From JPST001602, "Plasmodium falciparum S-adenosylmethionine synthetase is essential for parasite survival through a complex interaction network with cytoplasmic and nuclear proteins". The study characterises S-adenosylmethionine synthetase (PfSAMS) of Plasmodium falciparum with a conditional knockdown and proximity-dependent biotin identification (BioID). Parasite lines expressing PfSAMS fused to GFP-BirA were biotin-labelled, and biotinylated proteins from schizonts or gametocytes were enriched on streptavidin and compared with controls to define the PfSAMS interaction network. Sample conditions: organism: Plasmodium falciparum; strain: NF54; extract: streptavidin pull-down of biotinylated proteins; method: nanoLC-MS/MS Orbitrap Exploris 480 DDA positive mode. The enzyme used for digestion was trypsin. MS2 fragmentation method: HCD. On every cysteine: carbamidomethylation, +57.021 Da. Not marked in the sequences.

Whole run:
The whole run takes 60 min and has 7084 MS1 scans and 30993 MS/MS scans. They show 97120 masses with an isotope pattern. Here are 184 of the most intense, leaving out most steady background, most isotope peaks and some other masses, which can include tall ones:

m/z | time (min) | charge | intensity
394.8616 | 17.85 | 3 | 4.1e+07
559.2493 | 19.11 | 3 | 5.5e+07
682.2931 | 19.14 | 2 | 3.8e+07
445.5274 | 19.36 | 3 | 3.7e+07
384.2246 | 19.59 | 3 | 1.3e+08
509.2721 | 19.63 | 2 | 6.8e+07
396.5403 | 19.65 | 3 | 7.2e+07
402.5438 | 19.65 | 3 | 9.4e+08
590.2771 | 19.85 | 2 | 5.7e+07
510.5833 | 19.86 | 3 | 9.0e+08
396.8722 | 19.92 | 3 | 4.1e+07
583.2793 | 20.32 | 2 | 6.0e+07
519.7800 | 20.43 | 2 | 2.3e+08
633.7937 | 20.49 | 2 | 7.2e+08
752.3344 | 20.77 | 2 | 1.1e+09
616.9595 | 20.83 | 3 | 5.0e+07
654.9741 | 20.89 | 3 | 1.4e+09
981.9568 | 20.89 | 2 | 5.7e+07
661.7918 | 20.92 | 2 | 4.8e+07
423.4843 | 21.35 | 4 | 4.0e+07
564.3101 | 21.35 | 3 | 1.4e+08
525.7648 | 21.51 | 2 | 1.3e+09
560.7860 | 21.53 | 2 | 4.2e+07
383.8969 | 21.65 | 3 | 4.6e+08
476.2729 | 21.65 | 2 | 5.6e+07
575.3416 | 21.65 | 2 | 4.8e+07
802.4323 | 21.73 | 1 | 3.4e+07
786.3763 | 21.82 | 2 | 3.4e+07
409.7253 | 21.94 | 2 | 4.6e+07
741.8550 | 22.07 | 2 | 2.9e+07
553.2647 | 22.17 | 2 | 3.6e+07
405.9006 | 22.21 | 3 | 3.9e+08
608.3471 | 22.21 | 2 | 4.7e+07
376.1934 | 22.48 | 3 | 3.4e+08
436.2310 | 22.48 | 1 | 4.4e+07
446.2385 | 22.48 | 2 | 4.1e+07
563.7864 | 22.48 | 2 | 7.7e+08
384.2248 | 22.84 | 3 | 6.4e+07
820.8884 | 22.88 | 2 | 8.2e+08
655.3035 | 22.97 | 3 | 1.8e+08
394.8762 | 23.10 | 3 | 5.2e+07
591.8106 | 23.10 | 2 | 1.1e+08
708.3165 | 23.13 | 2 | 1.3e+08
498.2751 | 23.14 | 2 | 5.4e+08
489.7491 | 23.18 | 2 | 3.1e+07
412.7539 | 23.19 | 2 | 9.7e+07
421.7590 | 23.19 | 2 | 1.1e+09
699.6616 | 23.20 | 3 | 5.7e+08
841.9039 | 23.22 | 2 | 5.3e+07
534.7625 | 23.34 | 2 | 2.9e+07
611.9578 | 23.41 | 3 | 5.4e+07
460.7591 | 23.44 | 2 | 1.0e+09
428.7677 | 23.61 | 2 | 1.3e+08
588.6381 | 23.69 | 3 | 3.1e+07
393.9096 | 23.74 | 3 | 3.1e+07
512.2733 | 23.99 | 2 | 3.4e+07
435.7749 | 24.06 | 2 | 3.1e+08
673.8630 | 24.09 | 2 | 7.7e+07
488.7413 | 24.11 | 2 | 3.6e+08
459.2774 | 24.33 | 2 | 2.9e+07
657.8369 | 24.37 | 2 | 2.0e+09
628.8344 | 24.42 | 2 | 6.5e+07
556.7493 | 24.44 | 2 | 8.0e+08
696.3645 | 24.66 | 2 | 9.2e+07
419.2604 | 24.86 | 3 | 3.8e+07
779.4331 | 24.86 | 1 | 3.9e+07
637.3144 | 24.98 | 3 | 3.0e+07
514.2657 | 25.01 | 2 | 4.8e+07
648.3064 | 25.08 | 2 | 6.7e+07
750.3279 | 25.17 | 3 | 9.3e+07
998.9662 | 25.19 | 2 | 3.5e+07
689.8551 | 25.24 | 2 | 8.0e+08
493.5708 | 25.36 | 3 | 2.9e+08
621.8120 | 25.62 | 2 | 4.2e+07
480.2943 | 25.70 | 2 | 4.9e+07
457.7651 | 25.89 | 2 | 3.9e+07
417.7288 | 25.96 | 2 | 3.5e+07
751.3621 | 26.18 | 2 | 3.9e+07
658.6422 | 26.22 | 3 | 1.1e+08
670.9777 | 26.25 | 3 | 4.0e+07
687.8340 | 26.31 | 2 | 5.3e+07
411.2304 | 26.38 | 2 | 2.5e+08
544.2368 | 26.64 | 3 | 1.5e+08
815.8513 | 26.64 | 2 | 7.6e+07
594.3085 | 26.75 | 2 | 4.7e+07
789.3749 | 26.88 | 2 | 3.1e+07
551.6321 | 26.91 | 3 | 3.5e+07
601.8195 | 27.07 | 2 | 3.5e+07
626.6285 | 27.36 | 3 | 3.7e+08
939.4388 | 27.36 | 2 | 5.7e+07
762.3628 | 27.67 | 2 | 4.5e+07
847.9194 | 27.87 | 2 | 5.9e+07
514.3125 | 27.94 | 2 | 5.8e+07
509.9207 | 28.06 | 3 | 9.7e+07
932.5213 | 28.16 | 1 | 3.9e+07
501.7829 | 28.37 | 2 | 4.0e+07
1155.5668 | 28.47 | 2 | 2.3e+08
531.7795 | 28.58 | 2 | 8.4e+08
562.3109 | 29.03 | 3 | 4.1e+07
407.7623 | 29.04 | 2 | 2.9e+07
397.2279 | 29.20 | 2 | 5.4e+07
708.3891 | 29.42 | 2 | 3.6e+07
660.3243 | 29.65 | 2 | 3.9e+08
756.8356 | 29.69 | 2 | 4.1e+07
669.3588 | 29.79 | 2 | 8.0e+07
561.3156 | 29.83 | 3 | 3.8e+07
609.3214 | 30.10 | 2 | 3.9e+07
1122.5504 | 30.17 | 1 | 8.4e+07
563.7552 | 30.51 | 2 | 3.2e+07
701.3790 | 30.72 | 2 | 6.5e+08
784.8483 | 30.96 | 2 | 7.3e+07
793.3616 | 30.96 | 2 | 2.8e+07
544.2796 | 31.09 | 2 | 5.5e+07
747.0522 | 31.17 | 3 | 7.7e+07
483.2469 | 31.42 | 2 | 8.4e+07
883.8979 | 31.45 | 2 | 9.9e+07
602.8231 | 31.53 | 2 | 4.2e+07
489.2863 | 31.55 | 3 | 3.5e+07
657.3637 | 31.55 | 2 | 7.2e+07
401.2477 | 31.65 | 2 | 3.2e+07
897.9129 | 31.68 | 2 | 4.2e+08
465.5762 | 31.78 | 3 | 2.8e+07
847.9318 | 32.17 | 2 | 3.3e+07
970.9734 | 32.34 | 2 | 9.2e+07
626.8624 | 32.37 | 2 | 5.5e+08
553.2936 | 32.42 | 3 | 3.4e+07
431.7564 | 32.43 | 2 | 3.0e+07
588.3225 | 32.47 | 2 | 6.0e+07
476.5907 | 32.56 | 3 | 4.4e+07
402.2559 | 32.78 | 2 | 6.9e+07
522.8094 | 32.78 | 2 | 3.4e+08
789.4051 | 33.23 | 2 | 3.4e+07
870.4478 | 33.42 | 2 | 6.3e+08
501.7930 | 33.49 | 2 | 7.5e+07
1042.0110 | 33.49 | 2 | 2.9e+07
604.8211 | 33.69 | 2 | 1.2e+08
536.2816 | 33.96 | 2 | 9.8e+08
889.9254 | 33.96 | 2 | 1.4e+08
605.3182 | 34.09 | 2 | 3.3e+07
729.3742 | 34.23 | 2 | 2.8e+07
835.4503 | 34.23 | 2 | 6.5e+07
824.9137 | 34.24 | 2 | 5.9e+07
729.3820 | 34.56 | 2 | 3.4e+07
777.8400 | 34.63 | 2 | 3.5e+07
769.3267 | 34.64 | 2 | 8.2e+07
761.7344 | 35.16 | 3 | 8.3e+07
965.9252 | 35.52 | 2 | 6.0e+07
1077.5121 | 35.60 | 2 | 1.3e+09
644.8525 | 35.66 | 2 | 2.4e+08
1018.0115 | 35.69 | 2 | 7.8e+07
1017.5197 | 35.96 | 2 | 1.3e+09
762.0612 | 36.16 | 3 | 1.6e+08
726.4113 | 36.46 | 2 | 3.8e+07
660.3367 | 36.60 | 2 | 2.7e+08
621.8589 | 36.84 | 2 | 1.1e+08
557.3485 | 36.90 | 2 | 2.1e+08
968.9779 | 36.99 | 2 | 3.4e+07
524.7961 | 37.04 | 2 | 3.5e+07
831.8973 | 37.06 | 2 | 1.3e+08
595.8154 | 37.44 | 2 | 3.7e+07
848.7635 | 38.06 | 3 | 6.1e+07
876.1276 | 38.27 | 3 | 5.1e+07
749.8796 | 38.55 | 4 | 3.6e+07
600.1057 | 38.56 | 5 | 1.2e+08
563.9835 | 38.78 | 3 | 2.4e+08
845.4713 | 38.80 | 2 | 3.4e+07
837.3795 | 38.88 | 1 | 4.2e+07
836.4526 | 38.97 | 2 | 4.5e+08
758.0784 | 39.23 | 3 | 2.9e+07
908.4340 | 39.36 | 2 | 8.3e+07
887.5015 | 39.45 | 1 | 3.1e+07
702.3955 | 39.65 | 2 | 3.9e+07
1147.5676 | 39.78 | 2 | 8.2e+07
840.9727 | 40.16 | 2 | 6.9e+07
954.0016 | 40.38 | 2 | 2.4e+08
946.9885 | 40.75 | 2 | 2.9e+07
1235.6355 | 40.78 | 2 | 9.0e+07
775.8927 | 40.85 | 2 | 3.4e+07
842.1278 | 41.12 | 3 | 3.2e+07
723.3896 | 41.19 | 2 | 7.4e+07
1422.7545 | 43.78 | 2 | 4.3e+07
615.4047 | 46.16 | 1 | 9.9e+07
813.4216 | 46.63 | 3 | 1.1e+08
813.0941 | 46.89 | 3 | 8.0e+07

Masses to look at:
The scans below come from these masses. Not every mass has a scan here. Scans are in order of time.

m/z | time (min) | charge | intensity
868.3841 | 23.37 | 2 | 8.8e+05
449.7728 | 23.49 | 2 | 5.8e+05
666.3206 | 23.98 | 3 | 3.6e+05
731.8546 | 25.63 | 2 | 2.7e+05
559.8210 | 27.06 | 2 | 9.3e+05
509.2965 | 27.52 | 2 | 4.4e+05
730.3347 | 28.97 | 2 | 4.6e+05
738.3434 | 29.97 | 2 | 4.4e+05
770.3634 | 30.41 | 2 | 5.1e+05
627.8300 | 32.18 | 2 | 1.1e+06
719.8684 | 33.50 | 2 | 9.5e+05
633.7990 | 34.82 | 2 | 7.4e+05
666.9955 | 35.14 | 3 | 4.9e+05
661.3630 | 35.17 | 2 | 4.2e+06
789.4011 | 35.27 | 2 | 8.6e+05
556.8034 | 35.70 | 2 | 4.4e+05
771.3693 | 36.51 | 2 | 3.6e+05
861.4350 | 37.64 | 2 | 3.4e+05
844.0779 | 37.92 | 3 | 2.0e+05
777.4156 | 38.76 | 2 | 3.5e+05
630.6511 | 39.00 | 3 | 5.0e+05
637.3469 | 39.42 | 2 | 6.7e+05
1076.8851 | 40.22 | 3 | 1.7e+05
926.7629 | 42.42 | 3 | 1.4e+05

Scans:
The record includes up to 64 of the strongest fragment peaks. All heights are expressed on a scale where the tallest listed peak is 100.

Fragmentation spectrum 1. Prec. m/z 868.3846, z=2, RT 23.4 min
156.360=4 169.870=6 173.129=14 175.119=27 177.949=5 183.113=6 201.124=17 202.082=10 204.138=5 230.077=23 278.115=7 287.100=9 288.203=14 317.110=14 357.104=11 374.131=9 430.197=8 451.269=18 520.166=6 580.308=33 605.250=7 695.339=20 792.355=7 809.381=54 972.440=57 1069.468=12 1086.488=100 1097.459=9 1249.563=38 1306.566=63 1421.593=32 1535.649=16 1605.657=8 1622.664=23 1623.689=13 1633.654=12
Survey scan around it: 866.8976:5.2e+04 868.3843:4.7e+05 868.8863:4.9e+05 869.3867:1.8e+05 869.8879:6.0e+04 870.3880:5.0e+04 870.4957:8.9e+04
Peptide call: ISNDGYNYNDEYIR
Certainty: very strong, 99%
Lower-ranked matches: none
Fragment annotation:
* 173.129 = a2
* 175.119 = y1
* 183.113 = b2-H2O
* 201.124 = b2
* 202.082 = int SN
* 230.077 = int ND
* 278.115 = int YN
* 287.100 = int NDG
* 288.203 = y2
* 317.110 = int SND
* 374.131 = int SNDG
* 430.197 = b4
* 451.269 = y3
* 580.308 = y4
* 695.339 = y5
* 792.355 = y6-NH3
* 809.381 = y6
* 972.440 = y7
* 1069.468 = y8-NH3
* 1086.488 = y8
* 1249.563 = y9
* 1306.566 = y10
* 1421.593 = y11
* 1535.649 = y12
* 1605.657 = y13-NH3
* 1622.664 = y13

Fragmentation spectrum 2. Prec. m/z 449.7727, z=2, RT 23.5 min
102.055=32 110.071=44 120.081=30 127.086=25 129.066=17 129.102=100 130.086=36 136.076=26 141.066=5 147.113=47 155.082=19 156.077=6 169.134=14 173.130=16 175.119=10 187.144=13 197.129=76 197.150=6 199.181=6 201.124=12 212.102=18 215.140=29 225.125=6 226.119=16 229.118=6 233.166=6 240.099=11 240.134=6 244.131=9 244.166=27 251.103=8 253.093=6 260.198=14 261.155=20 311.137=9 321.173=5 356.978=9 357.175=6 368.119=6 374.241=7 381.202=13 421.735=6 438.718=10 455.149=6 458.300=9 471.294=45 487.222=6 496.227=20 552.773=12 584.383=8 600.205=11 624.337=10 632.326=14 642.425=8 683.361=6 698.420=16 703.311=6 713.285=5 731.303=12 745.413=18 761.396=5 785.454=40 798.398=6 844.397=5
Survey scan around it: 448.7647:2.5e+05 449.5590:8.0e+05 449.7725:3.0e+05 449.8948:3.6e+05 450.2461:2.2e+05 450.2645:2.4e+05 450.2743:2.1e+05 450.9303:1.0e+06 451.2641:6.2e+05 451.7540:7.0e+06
Peptide call: ISNLPNIK
Certainty: very strong, 99%
Lower-ranked matches: none
Fragment annotation:
* 129.102 = y1-H2O
* 130.086 = y1-NH3
* 147.113 = y1
* 173.130 = a2
* 201.124 = b2
* 260.198 = y2
* 374.241 = y3
* 471.294 = y4
* 584.383 = y5
* 698.420 = y6
* 785.454 = y7

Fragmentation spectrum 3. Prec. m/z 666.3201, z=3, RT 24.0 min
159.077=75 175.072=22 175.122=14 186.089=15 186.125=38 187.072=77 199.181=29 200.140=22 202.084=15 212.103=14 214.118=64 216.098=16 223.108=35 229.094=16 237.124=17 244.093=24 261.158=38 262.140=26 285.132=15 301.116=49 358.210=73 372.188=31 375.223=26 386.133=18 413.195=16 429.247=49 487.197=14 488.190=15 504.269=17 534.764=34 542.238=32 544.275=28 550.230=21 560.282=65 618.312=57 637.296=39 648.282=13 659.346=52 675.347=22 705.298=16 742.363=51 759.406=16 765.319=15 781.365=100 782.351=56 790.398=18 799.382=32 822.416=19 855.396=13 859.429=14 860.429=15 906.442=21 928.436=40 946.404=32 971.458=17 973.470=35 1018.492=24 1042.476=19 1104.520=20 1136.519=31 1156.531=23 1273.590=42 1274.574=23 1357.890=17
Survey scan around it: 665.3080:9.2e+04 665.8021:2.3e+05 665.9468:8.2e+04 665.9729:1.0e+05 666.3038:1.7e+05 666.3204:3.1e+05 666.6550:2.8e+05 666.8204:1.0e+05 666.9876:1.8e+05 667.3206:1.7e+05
Peptide call: GENVNPLHYNDSIDAPNK
Certainty: very strong, 99%
Lower-ranked matches: none
Fragment annotation:
* 159.077 = a2
* 187.072 = b2
* 261.158 = y2
* 301.116 = b3
* 358.210 = y3
* 429.247 = y4
* 544.275 = y5
* 637.296 = y11++
* 742.363 = y13++
* 799.382 = y14++
* 859.429 = y8
* 860.429 = y8 isotope
* 973.470 = y9
* 1136.519 = y10
* 1273.590 = y11

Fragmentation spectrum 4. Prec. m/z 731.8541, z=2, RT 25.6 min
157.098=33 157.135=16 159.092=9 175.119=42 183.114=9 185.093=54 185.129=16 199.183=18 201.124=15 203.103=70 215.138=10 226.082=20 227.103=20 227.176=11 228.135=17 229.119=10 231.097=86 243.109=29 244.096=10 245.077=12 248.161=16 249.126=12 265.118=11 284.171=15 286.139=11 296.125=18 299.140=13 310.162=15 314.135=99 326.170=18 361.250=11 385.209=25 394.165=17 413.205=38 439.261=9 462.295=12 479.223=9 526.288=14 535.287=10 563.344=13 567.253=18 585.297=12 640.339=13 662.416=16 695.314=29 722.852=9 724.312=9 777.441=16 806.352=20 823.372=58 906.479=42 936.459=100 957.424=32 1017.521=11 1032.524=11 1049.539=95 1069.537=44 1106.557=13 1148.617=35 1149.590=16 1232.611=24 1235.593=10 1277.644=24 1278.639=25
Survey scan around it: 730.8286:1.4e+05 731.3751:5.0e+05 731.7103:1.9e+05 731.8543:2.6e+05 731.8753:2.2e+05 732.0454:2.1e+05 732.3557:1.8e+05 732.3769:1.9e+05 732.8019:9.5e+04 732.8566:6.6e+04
Peptide call: TEYYEDVTTITK
Certainty: very strong, 99%
Lower-ranked matches: none
Fragment annotation:
* 203.103 = a2
* 231.097 = b2
* 248.161 = y2
* 361.250 = y3
* 394.165 = b3
* 462.295 = y4
* 535.287 = y9++
* 563.344 = y5
* 662.416 = y6
* 722.852 = precursor-H2O++
* 777.441 = y7
* 906.479 = y8
* 1069.537 = y9
* 1232.611 = y10

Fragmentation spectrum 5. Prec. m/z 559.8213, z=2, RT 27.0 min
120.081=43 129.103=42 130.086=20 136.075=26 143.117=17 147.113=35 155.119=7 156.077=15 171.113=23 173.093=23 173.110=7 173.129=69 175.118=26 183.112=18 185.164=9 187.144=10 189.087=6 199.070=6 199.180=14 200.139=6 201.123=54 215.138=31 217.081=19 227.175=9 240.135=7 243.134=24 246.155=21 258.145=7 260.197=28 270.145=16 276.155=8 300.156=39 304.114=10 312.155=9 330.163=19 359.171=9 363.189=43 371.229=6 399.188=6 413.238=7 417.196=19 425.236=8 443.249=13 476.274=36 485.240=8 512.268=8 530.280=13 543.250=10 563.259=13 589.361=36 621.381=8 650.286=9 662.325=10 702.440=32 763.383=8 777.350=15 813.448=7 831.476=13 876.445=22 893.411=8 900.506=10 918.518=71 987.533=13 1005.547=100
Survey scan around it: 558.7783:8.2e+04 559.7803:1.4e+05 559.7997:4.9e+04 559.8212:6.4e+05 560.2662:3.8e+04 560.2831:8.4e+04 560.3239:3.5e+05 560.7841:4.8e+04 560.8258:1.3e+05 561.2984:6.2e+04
Peptide call: ISSEILLSEK
Certainty: very strong, 99%
Lower-ranked matches: none
Fragment annotation:
* 129.103 = y1-H2O
* 130.086 = y1-NH3
* 147.113 = y1
* 173.129 = a2
* 183.112 = b2-H2O
* 189.087 = int SE-CO
* 199.070 = int SE-H2O
* 199.180 = int IL-CO
* 201.123 = b2
* 215.138 = int EI-CO
* 217.081 = int SE
* 227.175 = int IL
* 243.134 = int EI
* 258.145 = y2-H2O
* 270.145 = b3-H2O
* 276.155 = y2
* 304.114 = int SSE
* 312.155 = int SEI-H2O
* 330.163 = int SEI
* 363.189 = y3
* 399.188 = b4-H2O
* 417.196 = b4
* 443.249 = int SEIL
* 476.274 = y4
* 512.268 = b5-H2O
* 530.280 = b5
* 589.361 = y5
* 702.440 = y6
* 831.476 = y7
* 900.506 = y8-H2O
* 918.518 = y8
* 987.533 = y9-H2O
* 1005.547 = y9

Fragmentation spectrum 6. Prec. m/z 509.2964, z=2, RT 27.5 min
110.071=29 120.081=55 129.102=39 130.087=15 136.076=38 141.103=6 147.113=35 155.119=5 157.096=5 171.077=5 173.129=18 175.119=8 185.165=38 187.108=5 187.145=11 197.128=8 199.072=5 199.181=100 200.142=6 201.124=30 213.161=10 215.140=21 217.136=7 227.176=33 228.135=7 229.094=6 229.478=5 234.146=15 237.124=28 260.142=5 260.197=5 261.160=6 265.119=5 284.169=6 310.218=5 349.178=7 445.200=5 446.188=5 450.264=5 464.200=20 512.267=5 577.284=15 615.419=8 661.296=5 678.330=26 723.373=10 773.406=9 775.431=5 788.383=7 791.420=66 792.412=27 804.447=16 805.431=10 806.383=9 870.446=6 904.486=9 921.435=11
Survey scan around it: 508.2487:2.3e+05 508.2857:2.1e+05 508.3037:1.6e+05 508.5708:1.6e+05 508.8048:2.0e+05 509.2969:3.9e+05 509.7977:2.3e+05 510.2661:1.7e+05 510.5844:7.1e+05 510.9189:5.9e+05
Peptide call: IILTIDDSK
Certainty: very strong, 99%
Lower-ranked matches: none
Fragment annotation:
* 129.102 = y1-H2O
* 130.087 = y1-NH3
* 147.113 = y1
* 199.181 = a2
* 227.176 = b2
* 234.146 = y2
* 349.178 = y3
* 446.188 = y4-H2O
* 464.200 = y4
* 577.284 = y5
* 678.330 = y6
* 773.406 = y7-H2O
* 791.420 = y7

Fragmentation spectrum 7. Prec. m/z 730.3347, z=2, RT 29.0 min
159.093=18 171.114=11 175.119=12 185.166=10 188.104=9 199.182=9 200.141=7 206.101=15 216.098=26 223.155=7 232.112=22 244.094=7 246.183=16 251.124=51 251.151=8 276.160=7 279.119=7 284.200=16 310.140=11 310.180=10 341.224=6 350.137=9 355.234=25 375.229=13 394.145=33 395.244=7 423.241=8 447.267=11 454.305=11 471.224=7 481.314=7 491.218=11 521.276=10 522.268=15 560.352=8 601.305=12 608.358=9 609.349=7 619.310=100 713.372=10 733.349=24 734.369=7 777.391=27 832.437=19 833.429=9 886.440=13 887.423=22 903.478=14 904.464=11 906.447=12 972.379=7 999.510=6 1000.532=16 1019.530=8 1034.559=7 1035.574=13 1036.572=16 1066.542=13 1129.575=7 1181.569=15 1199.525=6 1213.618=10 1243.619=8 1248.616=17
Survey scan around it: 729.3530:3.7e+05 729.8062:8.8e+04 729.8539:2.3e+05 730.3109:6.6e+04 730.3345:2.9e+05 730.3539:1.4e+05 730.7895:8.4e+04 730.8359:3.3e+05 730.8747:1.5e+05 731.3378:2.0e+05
Peptide call: MFDYAVNPPDYK
Certainty: moderate, 80%
Lower-ranked matches: something else (very weak, 20%)
Fragment annotation:
* 251.124 = a2
* 279.119 = b2
* 310.140 = int PPD
* 310.180 = y2
* 350.137 = int DYA
* 394.145 = b3
* 522.268 = y4
* 601.305 = y5-H2O
* 619.310 = y5
* 733.349 = y6
* 832.437 = y7
* 886.440 = y8-NH3
* 903.478 = y8
* 1066.542 = y9
* 1181.569 = y10

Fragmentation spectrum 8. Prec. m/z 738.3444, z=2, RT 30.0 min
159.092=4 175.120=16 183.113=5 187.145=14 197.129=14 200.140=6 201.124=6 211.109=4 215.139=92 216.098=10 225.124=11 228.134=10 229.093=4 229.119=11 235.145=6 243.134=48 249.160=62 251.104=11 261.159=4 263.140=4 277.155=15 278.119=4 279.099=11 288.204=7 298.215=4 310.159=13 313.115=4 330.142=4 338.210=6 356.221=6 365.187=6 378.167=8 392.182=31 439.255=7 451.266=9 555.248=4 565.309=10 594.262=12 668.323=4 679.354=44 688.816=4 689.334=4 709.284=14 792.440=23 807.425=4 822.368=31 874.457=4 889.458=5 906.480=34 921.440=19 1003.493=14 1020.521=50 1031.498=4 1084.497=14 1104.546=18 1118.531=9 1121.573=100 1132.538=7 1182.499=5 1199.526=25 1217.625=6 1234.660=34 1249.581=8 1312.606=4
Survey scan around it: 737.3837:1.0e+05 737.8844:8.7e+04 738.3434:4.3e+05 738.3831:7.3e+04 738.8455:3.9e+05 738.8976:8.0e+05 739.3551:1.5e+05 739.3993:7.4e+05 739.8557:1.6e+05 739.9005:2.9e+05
Peptide call: YLDYVLDNDSMK
Certainty: very strong, 99%
Lower-ranked matches: none
Fragment annotation:
* 249.160 = a2
* 277.155 = b2
* 365.187 = y3
* 378.167 = int DYV
* 392.182 = b3
* 555.248 = b4
* 594.262 = y5
* 709.284 = y6
* 822.368 = y7
* 921.440 = y8
* 1084.497 = y9
* 1182.499 = y10-NH3
* 1199.526 = y10
* 1312.606 = y11
Another precursor seems to contribute: EIITNNINNYIR, 2+, precursor 738.90. Ions: y1 175.120, b2 243.134, y2 288.204, b3 356.221, y3 451.266, y4 565.309, y5 679.354, y6 792.440, y7 906.480, y8 1020.521, y9 1121.573, y10 1234.660

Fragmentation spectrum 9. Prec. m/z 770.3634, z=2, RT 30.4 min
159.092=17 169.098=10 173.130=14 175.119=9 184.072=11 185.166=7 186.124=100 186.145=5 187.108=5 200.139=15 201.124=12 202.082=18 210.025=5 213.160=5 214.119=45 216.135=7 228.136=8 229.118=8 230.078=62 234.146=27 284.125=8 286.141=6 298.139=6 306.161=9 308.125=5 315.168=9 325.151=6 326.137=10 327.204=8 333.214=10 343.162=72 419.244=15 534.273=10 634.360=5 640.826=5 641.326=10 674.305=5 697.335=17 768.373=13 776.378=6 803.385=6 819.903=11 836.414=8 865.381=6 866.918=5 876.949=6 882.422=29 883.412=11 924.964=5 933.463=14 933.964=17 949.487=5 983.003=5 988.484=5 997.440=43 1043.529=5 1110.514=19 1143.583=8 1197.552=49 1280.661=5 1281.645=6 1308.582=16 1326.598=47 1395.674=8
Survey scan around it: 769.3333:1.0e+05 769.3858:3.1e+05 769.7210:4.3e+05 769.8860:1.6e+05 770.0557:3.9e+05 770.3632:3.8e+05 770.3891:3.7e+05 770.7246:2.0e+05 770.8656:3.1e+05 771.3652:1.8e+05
Peptide call: NVESLDNAYDIMR
Certainty: very strong, 99%
Lower-ranked matches: none
Fragment annotation:
* 173.130 = int SL-CO
* 175.119 = y1
* 186.124 = a2
* 201.124 = int SL
* 214.119 = b2
* 229.118 = int VE
* 306.161 = y2
* 315.168 = a3
* 325.151 = b3-H2O
* 326.137 = b3-NH3
* 343.162 = b3
* 419.244 = y3
* 534.273 = y4
* 697.335 = y5
* 768.373 = y6
* 865.381 = y7-NH3
* 882.422 = y7
* 997.440 = y8
* 1110.514 = y9
* 1197.552 = y10
* 1308.582 = y11-H2O
* 1326.598 = y11
Another precursor seems to contribute: NDLVNLSGVDHGHLTSEWVSK, 3+, precursor 769.72. Ions: b2 230.078, y2 234.146, y3 333.214, y7 836.414, y10 1143.583, y12 1395.674

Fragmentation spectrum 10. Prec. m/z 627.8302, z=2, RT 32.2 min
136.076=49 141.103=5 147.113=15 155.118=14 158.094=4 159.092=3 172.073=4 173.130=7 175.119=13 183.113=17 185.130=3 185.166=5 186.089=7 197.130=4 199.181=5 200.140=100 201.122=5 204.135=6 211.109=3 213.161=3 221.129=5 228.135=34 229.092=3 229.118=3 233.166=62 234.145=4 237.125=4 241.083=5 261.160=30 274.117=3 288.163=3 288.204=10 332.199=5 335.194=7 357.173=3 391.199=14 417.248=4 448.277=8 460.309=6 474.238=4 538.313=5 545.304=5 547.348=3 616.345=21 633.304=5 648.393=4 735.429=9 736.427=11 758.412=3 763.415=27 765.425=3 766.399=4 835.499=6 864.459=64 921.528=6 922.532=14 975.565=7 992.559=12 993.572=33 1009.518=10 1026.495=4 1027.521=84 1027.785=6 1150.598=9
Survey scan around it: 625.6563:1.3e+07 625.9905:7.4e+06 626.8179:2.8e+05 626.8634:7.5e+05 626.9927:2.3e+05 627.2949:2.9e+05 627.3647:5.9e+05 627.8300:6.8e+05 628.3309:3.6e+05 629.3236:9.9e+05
Peptide call: NLYTFAQEIR
Certainty: very strong, 99%
Lower-ranked matches: none
Fragment annotation:
* 136.076 = Imm-Y
* 158.094 = y1-NH3
* 175.119 = y1
* 200.140 = a2
* 211.109 = b2-NH3
* 228.135 = b2
* 288.204 = y2
* 391.199 = b3
* 417.248 = y3
* 474.238 = b4-H2O
* 545.304 = y4
* 616.345 = y5
* 763.415 = y6
* 864.459 = y7
* 1009.518 = y8-H2O
* 1027.521 = y8
Another precursor seems to contribute: FLASVSTVLTSK, 2+, precursor 626.86. Ions: y1 147.113, y2 234.145, b2 261.160, b3 332.199, y3 335.194, y4 448.277, y5 547.348, y6 648.393, y7 735.429, y9 921.528, y10 992.559

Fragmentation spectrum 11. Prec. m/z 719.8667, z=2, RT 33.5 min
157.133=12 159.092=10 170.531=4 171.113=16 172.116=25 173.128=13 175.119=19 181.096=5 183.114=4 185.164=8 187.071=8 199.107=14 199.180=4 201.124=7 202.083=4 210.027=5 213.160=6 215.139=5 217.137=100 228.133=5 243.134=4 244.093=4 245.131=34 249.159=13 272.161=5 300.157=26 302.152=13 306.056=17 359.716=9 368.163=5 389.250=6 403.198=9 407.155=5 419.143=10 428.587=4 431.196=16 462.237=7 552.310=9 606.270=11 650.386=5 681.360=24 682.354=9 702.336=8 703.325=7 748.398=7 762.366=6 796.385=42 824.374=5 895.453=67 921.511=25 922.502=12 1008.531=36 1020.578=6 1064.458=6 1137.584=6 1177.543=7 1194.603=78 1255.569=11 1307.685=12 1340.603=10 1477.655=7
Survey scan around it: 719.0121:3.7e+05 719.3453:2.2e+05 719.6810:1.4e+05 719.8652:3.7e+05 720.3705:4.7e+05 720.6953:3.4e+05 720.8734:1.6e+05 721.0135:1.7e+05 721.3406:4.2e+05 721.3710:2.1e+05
Peptide call: MLGEIVDEYTIR
Certainty: very strong, 99%
Lower-ranked matches: none
Fragment annotation:
* 171.113 = int LG
* 175.119 = y1
* 185.164 = int IV-CO
* 187.071 = int GE
* 213.160 = int IV
* 215.139 = int TI
* 217.137 = a2
* 243.134 = int EI
* 245.131 = b2
* 300.157 = int LGE
* 302.152 = b3
* 389.250 = y3
* 431.196 = b4
* 552.310 = y4
* 681.360 = y5
* 796.385 = y6
* 895.453 = y7
* 1008.531 = y8
* 1137.584 = y9
* 1194.603 = y10
* 1307.685 = y11

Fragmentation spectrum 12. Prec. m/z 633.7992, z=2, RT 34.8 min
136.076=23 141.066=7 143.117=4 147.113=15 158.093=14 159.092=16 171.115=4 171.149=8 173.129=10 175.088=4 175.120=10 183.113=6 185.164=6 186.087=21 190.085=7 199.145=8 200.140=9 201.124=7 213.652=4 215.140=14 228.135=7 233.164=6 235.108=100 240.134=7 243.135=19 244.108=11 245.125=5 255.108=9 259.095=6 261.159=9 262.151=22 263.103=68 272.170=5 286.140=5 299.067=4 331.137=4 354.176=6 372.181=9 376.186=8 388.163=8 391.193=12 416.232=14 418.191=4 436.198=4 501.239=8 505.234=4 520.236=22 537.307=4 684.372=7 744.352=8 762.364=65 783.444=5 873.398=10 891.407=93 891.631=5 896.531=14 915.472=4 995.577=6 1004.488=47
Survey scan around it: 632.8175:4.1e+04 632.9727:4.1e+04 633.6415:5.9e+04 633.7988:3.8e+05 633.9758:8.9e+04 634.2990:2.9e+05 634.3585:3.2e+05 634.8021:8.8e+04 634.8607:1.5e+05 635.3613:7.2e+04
Peptide call: DFLEELEESR
Certainty: very strong, 99%
Lower-ranked matches: none
Fragment annotation:
* 158.093 = y1-NH3
* 175.120 = y1
* 215.140 = int LE-CO
* 233.164 = int FL-CO
* 235.108 = a2
* 243.135 = int LE
* 245.125 = y2-NH3
* 259.095 = int EE
* 261.159 = int FL
* 262.151 = y2
* 263.103 = b2
* 376.186 = b3
* 391.193 = y3
* 505.234 = b4
* 520.236 = y4
* 744.352 = y6-H2O
* 762.364 = y6
* 873.398 = y7-H2O
* 891.407 = y7
* 1004.488 = y8

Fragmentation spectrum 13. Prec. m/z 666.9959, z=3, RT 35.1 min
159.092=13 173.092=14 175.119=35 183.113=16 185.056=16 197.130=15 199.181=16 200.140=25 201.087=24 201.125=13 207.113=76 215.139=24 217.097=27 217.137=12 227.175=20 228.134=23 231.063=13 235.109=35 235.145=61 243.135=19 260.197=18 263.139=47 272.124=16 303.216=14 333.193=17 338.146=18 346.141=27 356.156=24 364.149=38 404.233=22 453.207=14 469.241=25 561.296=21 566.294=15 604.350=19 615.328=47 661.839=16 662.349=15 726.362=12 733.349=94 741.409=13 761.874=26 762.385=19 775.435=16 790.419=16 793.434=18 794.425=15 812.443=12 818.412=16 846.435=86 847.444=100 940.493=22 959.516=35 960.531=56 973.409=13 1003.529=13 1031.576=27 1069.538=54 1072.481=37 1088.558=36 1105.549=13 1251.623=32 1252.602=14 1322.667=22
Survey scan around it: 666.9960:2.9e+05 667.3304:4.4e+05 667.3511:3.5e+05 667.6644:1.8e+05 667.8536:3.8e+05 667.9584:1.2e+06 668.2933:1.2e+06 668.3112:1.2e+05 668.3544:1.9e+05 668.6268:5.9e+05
Peptide call: FSEIAEAYEILGDEEKR
Certainty: very strong, 99%
Lower-ranked matches: none
Fragment annotation:
* 175.119 = y1
* 207.113 = a2
* 217.097 = b2-H2O
* 235.109 = b2
* 272.124 = int AEA
* 303.216 = y2
* 346.141 = b3-H2O
* 364.149 = b3
* 561.296 = y4
* 661.839 = y11++
* 726.362 = y12++
* 733.349 = y6
* 761.874 = y13++
* 818.412 = y14++
* 846.435 = y7
* 959.516 = y8
* 1088.558 = y9
* 1251.623 = y10
* 1322.667 = y11

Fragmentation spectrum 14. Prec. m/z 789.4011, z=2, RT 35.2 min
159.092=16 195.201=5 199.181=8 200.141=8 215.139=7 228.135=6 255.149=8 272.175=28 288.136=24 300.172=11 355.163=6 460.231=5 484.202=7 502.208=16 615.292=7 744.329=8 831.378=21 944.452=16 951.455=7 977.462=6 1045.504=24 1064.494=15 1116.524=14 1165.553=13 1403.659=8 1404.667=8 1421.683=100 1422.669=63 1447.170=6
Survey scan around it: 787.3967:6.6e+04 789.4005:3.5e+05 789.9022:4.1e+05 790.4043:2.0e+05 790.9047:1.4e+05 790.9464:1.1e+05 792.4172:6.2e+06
Peptide call: none found

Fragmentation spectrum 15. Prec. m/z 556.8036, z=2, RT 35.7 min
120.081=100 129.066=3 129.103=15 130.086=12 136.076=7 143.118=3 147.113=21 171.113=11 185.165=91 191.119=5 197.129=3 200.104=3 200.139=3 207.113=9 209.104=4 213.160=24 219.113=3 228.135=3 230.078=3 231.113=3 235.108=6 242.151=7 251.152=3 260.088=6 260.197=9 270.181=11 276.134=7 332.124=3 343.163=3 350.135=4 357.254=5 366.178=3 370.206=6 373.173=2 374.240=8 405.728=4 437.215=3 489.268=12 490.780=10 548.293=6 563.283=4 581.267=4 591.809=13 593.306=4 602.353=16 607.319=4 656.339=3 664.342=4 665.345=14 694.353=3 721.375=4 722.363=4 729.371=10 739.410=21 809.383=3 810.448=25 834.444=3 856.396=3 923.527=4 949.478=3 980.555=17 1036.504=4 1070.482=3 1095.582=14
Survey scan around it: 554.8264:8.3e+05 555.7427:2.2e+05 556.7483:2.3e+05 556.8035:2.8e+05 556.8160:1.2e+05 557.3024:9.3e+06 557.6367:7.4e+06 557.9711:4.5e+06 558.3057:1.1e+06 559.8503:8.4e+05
Peptide call: none found

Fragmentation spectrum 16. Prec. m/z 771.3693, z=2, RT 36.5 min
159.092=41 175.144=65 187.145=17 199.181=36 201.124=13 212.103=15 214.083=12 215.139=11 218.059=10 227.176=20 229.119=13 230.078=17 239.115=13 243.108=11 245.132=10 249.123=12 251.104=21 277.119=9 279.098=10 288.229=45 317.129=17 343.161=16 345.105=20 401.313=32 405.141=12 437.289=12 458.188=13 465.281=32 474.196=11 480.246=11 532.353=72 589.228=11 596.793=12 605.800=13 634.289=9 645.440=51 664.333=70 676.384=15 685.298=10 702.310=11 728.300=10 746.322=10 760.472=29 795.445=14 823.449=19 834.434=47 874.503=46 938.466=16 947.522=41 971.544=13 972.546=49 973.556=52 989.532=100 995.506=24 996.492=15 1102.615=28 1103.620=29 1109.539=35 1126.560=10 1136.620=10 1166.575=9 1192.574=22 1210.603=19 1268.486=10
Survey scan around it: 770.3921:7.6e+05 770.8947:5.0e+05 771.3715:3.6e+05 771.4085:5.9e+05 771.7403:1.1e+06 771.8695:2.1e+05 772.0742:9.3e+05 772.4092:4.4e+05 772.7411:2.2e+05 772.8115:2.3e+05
Peptide call: DYCGVLGLPSFGEK
Certainty: strong, 90%
Lower-ranked matches: none
Fragment annotation:
* 251.104 = a2
* 279.098 = b2
* 480.246 = y4
* 664.333 = y6
* 834.434 = y8
* 947.522 = y9
* 1103.620 = y11

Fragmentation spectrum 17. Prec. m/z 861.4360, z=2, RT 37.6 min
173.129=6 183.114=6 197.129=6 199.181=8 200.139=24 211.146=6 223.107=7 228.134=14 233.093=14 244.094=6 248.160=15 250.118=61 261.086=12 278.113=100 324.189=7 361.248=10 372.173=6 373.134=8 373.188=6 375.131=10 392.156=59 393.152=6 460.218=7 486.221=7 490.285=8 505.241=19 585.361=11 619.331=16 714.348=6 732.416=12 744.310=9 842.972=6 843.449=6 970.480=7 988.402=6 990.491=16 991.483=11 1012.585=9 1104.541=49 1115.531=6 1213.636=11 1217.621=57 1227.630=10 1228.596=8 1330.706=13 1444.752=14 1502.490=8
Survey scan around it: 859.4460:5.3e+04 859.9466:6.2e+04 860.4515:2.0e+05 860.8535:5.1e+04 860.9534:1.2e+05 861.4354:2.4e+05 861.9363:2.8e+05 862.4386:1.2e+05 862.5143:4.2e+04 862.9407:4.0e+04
Peptide call: NYNIINEEIEEITK
Certainty: very strong, 99%
Lower-ranked matches: none
Fragment annotation:
* 200.139 = int NI-CO
* 228.134 = int NI
* 244.094 = int NE
* 248.160 = y2
* 250.118 = a2
* 261.086 = b2-NH3
* 278.113 = b2
* 361.248 = y3
* 372.173 = int EEI
* 373.134 = int NEE
* 375.131 = b3-NH3
* 392.156 = b3
* 486.221 = int INEE
* 490.285 = y4
* 505.241 = b4
* 619.331 = y5
* 714.348 = b6-H2O
* 732.416 = y6
* 843.449 = y7-H2O
* 990.491 = y8
* 1104.541 = y9
* 1217.621 = y10
* 1330.706 = y11
* 1444.752 = y12

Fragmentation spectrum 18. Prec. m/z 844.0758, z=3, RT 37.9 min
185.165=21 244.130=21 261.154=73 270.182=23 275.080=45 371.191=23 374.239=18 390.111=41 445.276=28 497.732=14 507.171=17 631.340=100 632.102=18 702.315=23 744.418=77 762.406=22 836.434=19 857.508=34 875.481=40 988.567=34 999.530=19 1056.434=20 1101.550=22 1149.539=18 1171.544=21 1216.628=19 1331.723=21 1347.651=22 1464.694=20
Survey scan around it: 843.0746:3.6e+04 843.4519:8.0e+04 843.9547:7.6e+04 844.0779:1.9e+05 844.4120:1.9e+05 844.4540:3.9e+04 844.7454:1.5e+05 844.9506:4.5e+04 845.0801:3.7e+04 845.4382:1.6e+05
Peptide call: NCDILIHEATFDDELLGEAINK
Certainty: strong, 90%
Lower-ranked matches: none
Fragment annotation:
* 244.130 = y2-NH3
* 261.154 = y2
* 275.080 = b2
* 371.191 = int LGEA
* 374.239 = y3
* 390.111 = b3
* 445.276 = y4
* 507.171 = int FDDE
* 631.340 = y6
* 744.418 = y7
* 857.508 = y8
* 1149.539 = b10-H2O

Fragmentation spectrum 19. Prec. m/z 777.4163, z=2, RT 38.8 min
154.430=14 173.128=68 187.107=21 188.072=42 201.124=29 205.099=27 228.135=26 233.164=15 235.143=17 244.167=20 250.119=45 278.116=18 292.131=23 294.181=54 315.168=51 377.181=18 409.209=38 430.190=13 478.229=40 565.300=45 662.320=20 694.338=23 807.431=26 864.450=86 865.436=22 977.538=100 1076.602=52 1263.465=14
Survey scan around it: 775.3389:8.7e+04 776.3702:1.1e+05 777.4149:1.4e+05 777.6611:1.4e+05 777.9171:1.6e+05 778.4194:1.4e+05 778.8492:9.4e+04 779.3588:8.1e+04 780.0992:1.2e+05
Peptide call: SLNYVLGLEGVDFK
Certainty: very strong, 99%
Lower-ranked matches: none
Fragment annotation:
* 173.128 = a2
* 201.124 = b2
* 228.135 = int LN
* 250.119 = int NY-CO
* 278.116 = int NY
* 294.181 = y2
* 315.168 = b3
* 377.181 = int NYV
* 409.209 = y3
* 478.229 = b4
* 565.300 = y5
* 694.338 = y6
* 807.431 = y7
* 864.450 = y8
* 977.538 = y9
* 1076.602 = y10

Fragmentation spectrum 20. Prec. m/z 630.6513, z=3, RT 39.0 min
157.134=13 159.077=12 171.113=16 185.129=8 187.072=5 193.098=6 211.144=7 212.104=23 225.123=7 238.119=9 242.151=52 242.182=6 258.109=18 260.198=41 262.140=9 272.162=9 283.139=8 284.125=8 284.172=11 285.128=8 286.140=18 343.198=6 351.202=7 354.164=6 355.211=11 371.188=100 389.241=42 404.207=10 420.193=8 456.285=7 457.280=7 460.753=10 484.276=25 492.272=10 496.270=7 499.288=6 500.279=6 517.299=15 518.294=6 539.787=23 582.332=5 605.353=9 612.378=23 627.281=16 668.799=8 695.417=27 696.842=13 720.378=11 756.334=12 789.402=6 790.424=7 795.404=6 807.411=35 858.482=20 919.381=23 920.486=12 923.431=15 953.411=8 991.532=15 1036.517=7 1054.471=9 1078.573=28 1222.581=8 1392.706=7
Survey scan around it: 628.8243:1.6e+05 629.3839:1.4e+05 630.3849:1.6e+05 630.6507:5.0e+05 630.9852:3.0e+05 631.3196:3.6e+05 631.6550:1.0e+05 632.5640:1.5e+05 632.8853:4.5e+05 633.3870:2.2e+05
Peptide call: KENIPLYLYESFMDK
Certainty: strong, 90%
Lower-ranked matches: none
Fragment annotation:
* 262.140 = y2
* 582.332 = b5
* 627.281 = y5
* 695.417 = b6
* 756.334 = y6
* 858.482 = b7

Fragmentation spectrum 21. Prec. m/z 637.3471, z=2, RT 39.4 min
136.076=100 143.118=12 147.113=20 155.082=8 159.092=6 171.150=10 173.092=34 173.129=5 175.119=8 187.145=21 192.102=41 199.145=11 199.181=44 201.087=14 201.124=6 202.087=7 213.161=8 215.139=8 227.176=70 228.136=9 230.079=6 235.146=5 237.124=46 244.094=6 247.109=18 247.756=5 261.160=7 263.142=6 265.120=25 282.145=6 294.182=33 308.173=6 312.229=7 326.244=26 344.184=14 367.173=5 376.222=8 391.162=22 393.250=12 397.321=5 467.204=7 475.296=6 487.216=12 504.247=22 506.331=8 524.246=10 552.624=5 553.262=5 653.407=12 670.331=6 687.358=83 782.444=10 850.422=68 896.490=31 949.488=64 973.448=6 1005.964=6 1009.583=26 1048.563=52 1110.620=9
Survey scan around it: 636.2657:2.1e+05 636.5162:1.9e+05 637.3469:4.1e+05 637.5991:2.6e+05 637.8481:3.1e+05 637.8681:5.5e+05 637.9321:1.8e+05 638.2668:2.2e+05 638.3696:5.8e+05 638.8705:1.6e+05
Peptide call: YTINEFLVFK
Certainty: very strong, 99%
Lower-ranked matches: none
Fragment annotation:
* 136.076 = Imm-Y
* 147.113 = y1
* 237.124 = a2
* 247.109 = b2-H2O
* 265.120 = b2
* 294.182 = y2
* 376.222 = y3-NH3
* 391.162 = int NEF
* 393.250 = y3
* 504.247 = int INEF
* 506.331 = y4
* 653.407 = y5
* 782.444 = y6
* 896.490 = y7
* 1009.583 = y8
* 1110.620 = y9
Another precursor seems to contribute: LLVVYPWTQR, 2+, precursor 637.87. Ions: y1 175.119, b2 227.176, b3 326.244, y5 687.358, y6 850.422, y7 949.488, y8 1048.563

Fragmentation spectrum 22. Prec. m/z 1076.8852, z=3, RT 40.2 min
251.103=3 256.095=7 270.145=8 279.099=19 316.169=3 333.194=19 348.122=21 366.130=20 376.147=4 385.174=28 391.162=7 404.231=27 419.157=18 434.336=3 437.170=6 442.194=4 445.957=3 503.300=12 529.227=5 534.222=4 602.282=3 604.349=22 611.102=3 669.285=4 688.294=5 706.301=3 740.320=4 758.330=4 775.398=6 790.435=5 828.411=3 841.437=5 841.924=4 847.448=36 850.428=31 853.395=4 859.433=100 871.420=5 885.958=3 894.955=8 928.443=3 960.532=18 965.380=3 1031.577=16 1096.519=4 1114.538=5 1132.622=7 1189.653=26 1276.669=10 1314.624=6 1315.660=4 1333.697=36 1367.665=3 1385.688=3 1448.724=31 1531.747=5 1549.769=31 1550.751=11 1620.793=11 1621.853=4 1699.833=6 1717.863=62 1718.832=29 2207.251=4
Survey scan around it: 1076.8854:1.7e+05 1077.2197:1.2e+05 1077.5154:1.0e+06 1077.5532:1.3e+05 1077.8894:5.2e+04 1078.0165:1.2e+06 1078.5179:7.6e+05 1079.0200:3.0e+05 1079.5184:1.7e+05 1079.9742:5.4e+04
Peptide call: no confident match
Seems to contain ions of: YDSAPATDGSGTALGWTVAWK, 2+, precursor 1077.52. Ions: b2 279.099, y2 333.194, b3 366.130, y3 404.231, b4 437.170, y4 503.300, b5 534.222, y5 604.349, b7 706.301, y7 847.448, y8 960.532, b10 965.380, y10 1132.622, y12 1276.669, y13 1333.697, y14 1448.724, y15 1549.769, y16 1620.793, y17 1717.863

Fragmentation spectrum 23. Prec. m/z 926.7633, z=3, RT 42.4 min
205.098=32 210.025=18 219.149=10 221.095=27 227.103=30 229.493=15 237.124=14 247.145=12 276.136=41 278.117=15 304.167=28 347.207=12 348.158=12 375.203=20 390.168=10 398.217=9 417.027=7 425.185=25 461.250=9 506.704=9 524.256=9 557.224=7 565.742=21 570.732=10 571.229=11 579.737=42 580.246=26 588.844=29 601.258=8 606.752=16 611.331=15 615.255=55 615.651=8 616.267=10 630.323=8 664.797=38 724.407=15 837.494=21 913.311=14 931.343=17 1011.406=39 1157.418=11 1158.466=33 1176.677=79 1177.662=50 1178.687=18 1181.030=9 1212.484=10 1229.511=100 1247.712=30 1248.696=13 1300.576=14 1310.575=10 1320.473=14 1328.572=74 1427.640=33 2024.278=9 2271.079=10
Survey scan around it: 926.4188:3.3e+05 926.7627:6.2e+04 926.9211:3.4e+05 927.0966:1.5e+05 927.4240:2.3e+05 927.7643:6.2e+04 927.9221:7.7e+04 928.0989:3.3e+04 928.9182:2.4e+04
Peptide call: unknown

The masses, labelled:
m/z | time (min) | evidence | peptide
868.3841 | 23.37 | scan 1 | ISNDGYNYNDEYIR
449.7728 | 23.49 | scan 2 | ISNLPNIK
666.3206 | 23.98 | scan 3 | GENVNPLHYNDSIDAPNK
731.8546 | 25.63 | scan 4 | TEYYEDVTTITK
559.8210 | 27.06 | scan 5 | ISSEILLSEK
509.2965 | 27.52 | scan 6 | IILTIDDSK
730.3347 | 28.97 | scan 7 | MFDYAVNPPDYK (uncertain)
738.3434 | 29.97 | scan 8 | YLDYVLDNDSMK
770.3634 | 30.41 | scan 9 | NVESLDNAYDIMR
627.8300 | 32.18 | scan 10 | NLYTFAQEIR
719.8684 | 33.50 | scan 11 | MLGEIVDEYTIR
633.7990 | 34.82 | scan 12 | DFLEELEESR
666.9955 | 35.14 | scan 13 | FSEIAEAYEILGDEEKR
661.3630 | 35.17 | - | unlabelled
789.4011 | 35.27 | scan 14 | unlabelled
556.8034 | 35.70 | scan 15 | unlabelled
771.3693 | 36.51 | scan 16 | DYCGVLGLPSFGEK
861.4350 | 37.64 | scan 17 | NYNIINEEIEEITK
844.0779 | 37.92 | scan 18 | NCDILIHEATFDDELLGEAINK
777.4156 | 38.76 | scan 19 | SLNYVLGLEGVDFK
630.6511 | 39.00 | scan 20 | KENIPLYLYESFMDK
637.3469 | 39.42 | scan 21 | YTINEFLVFK
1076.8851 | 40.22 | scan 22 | unlabelled
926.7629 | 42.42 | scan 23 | unlabelled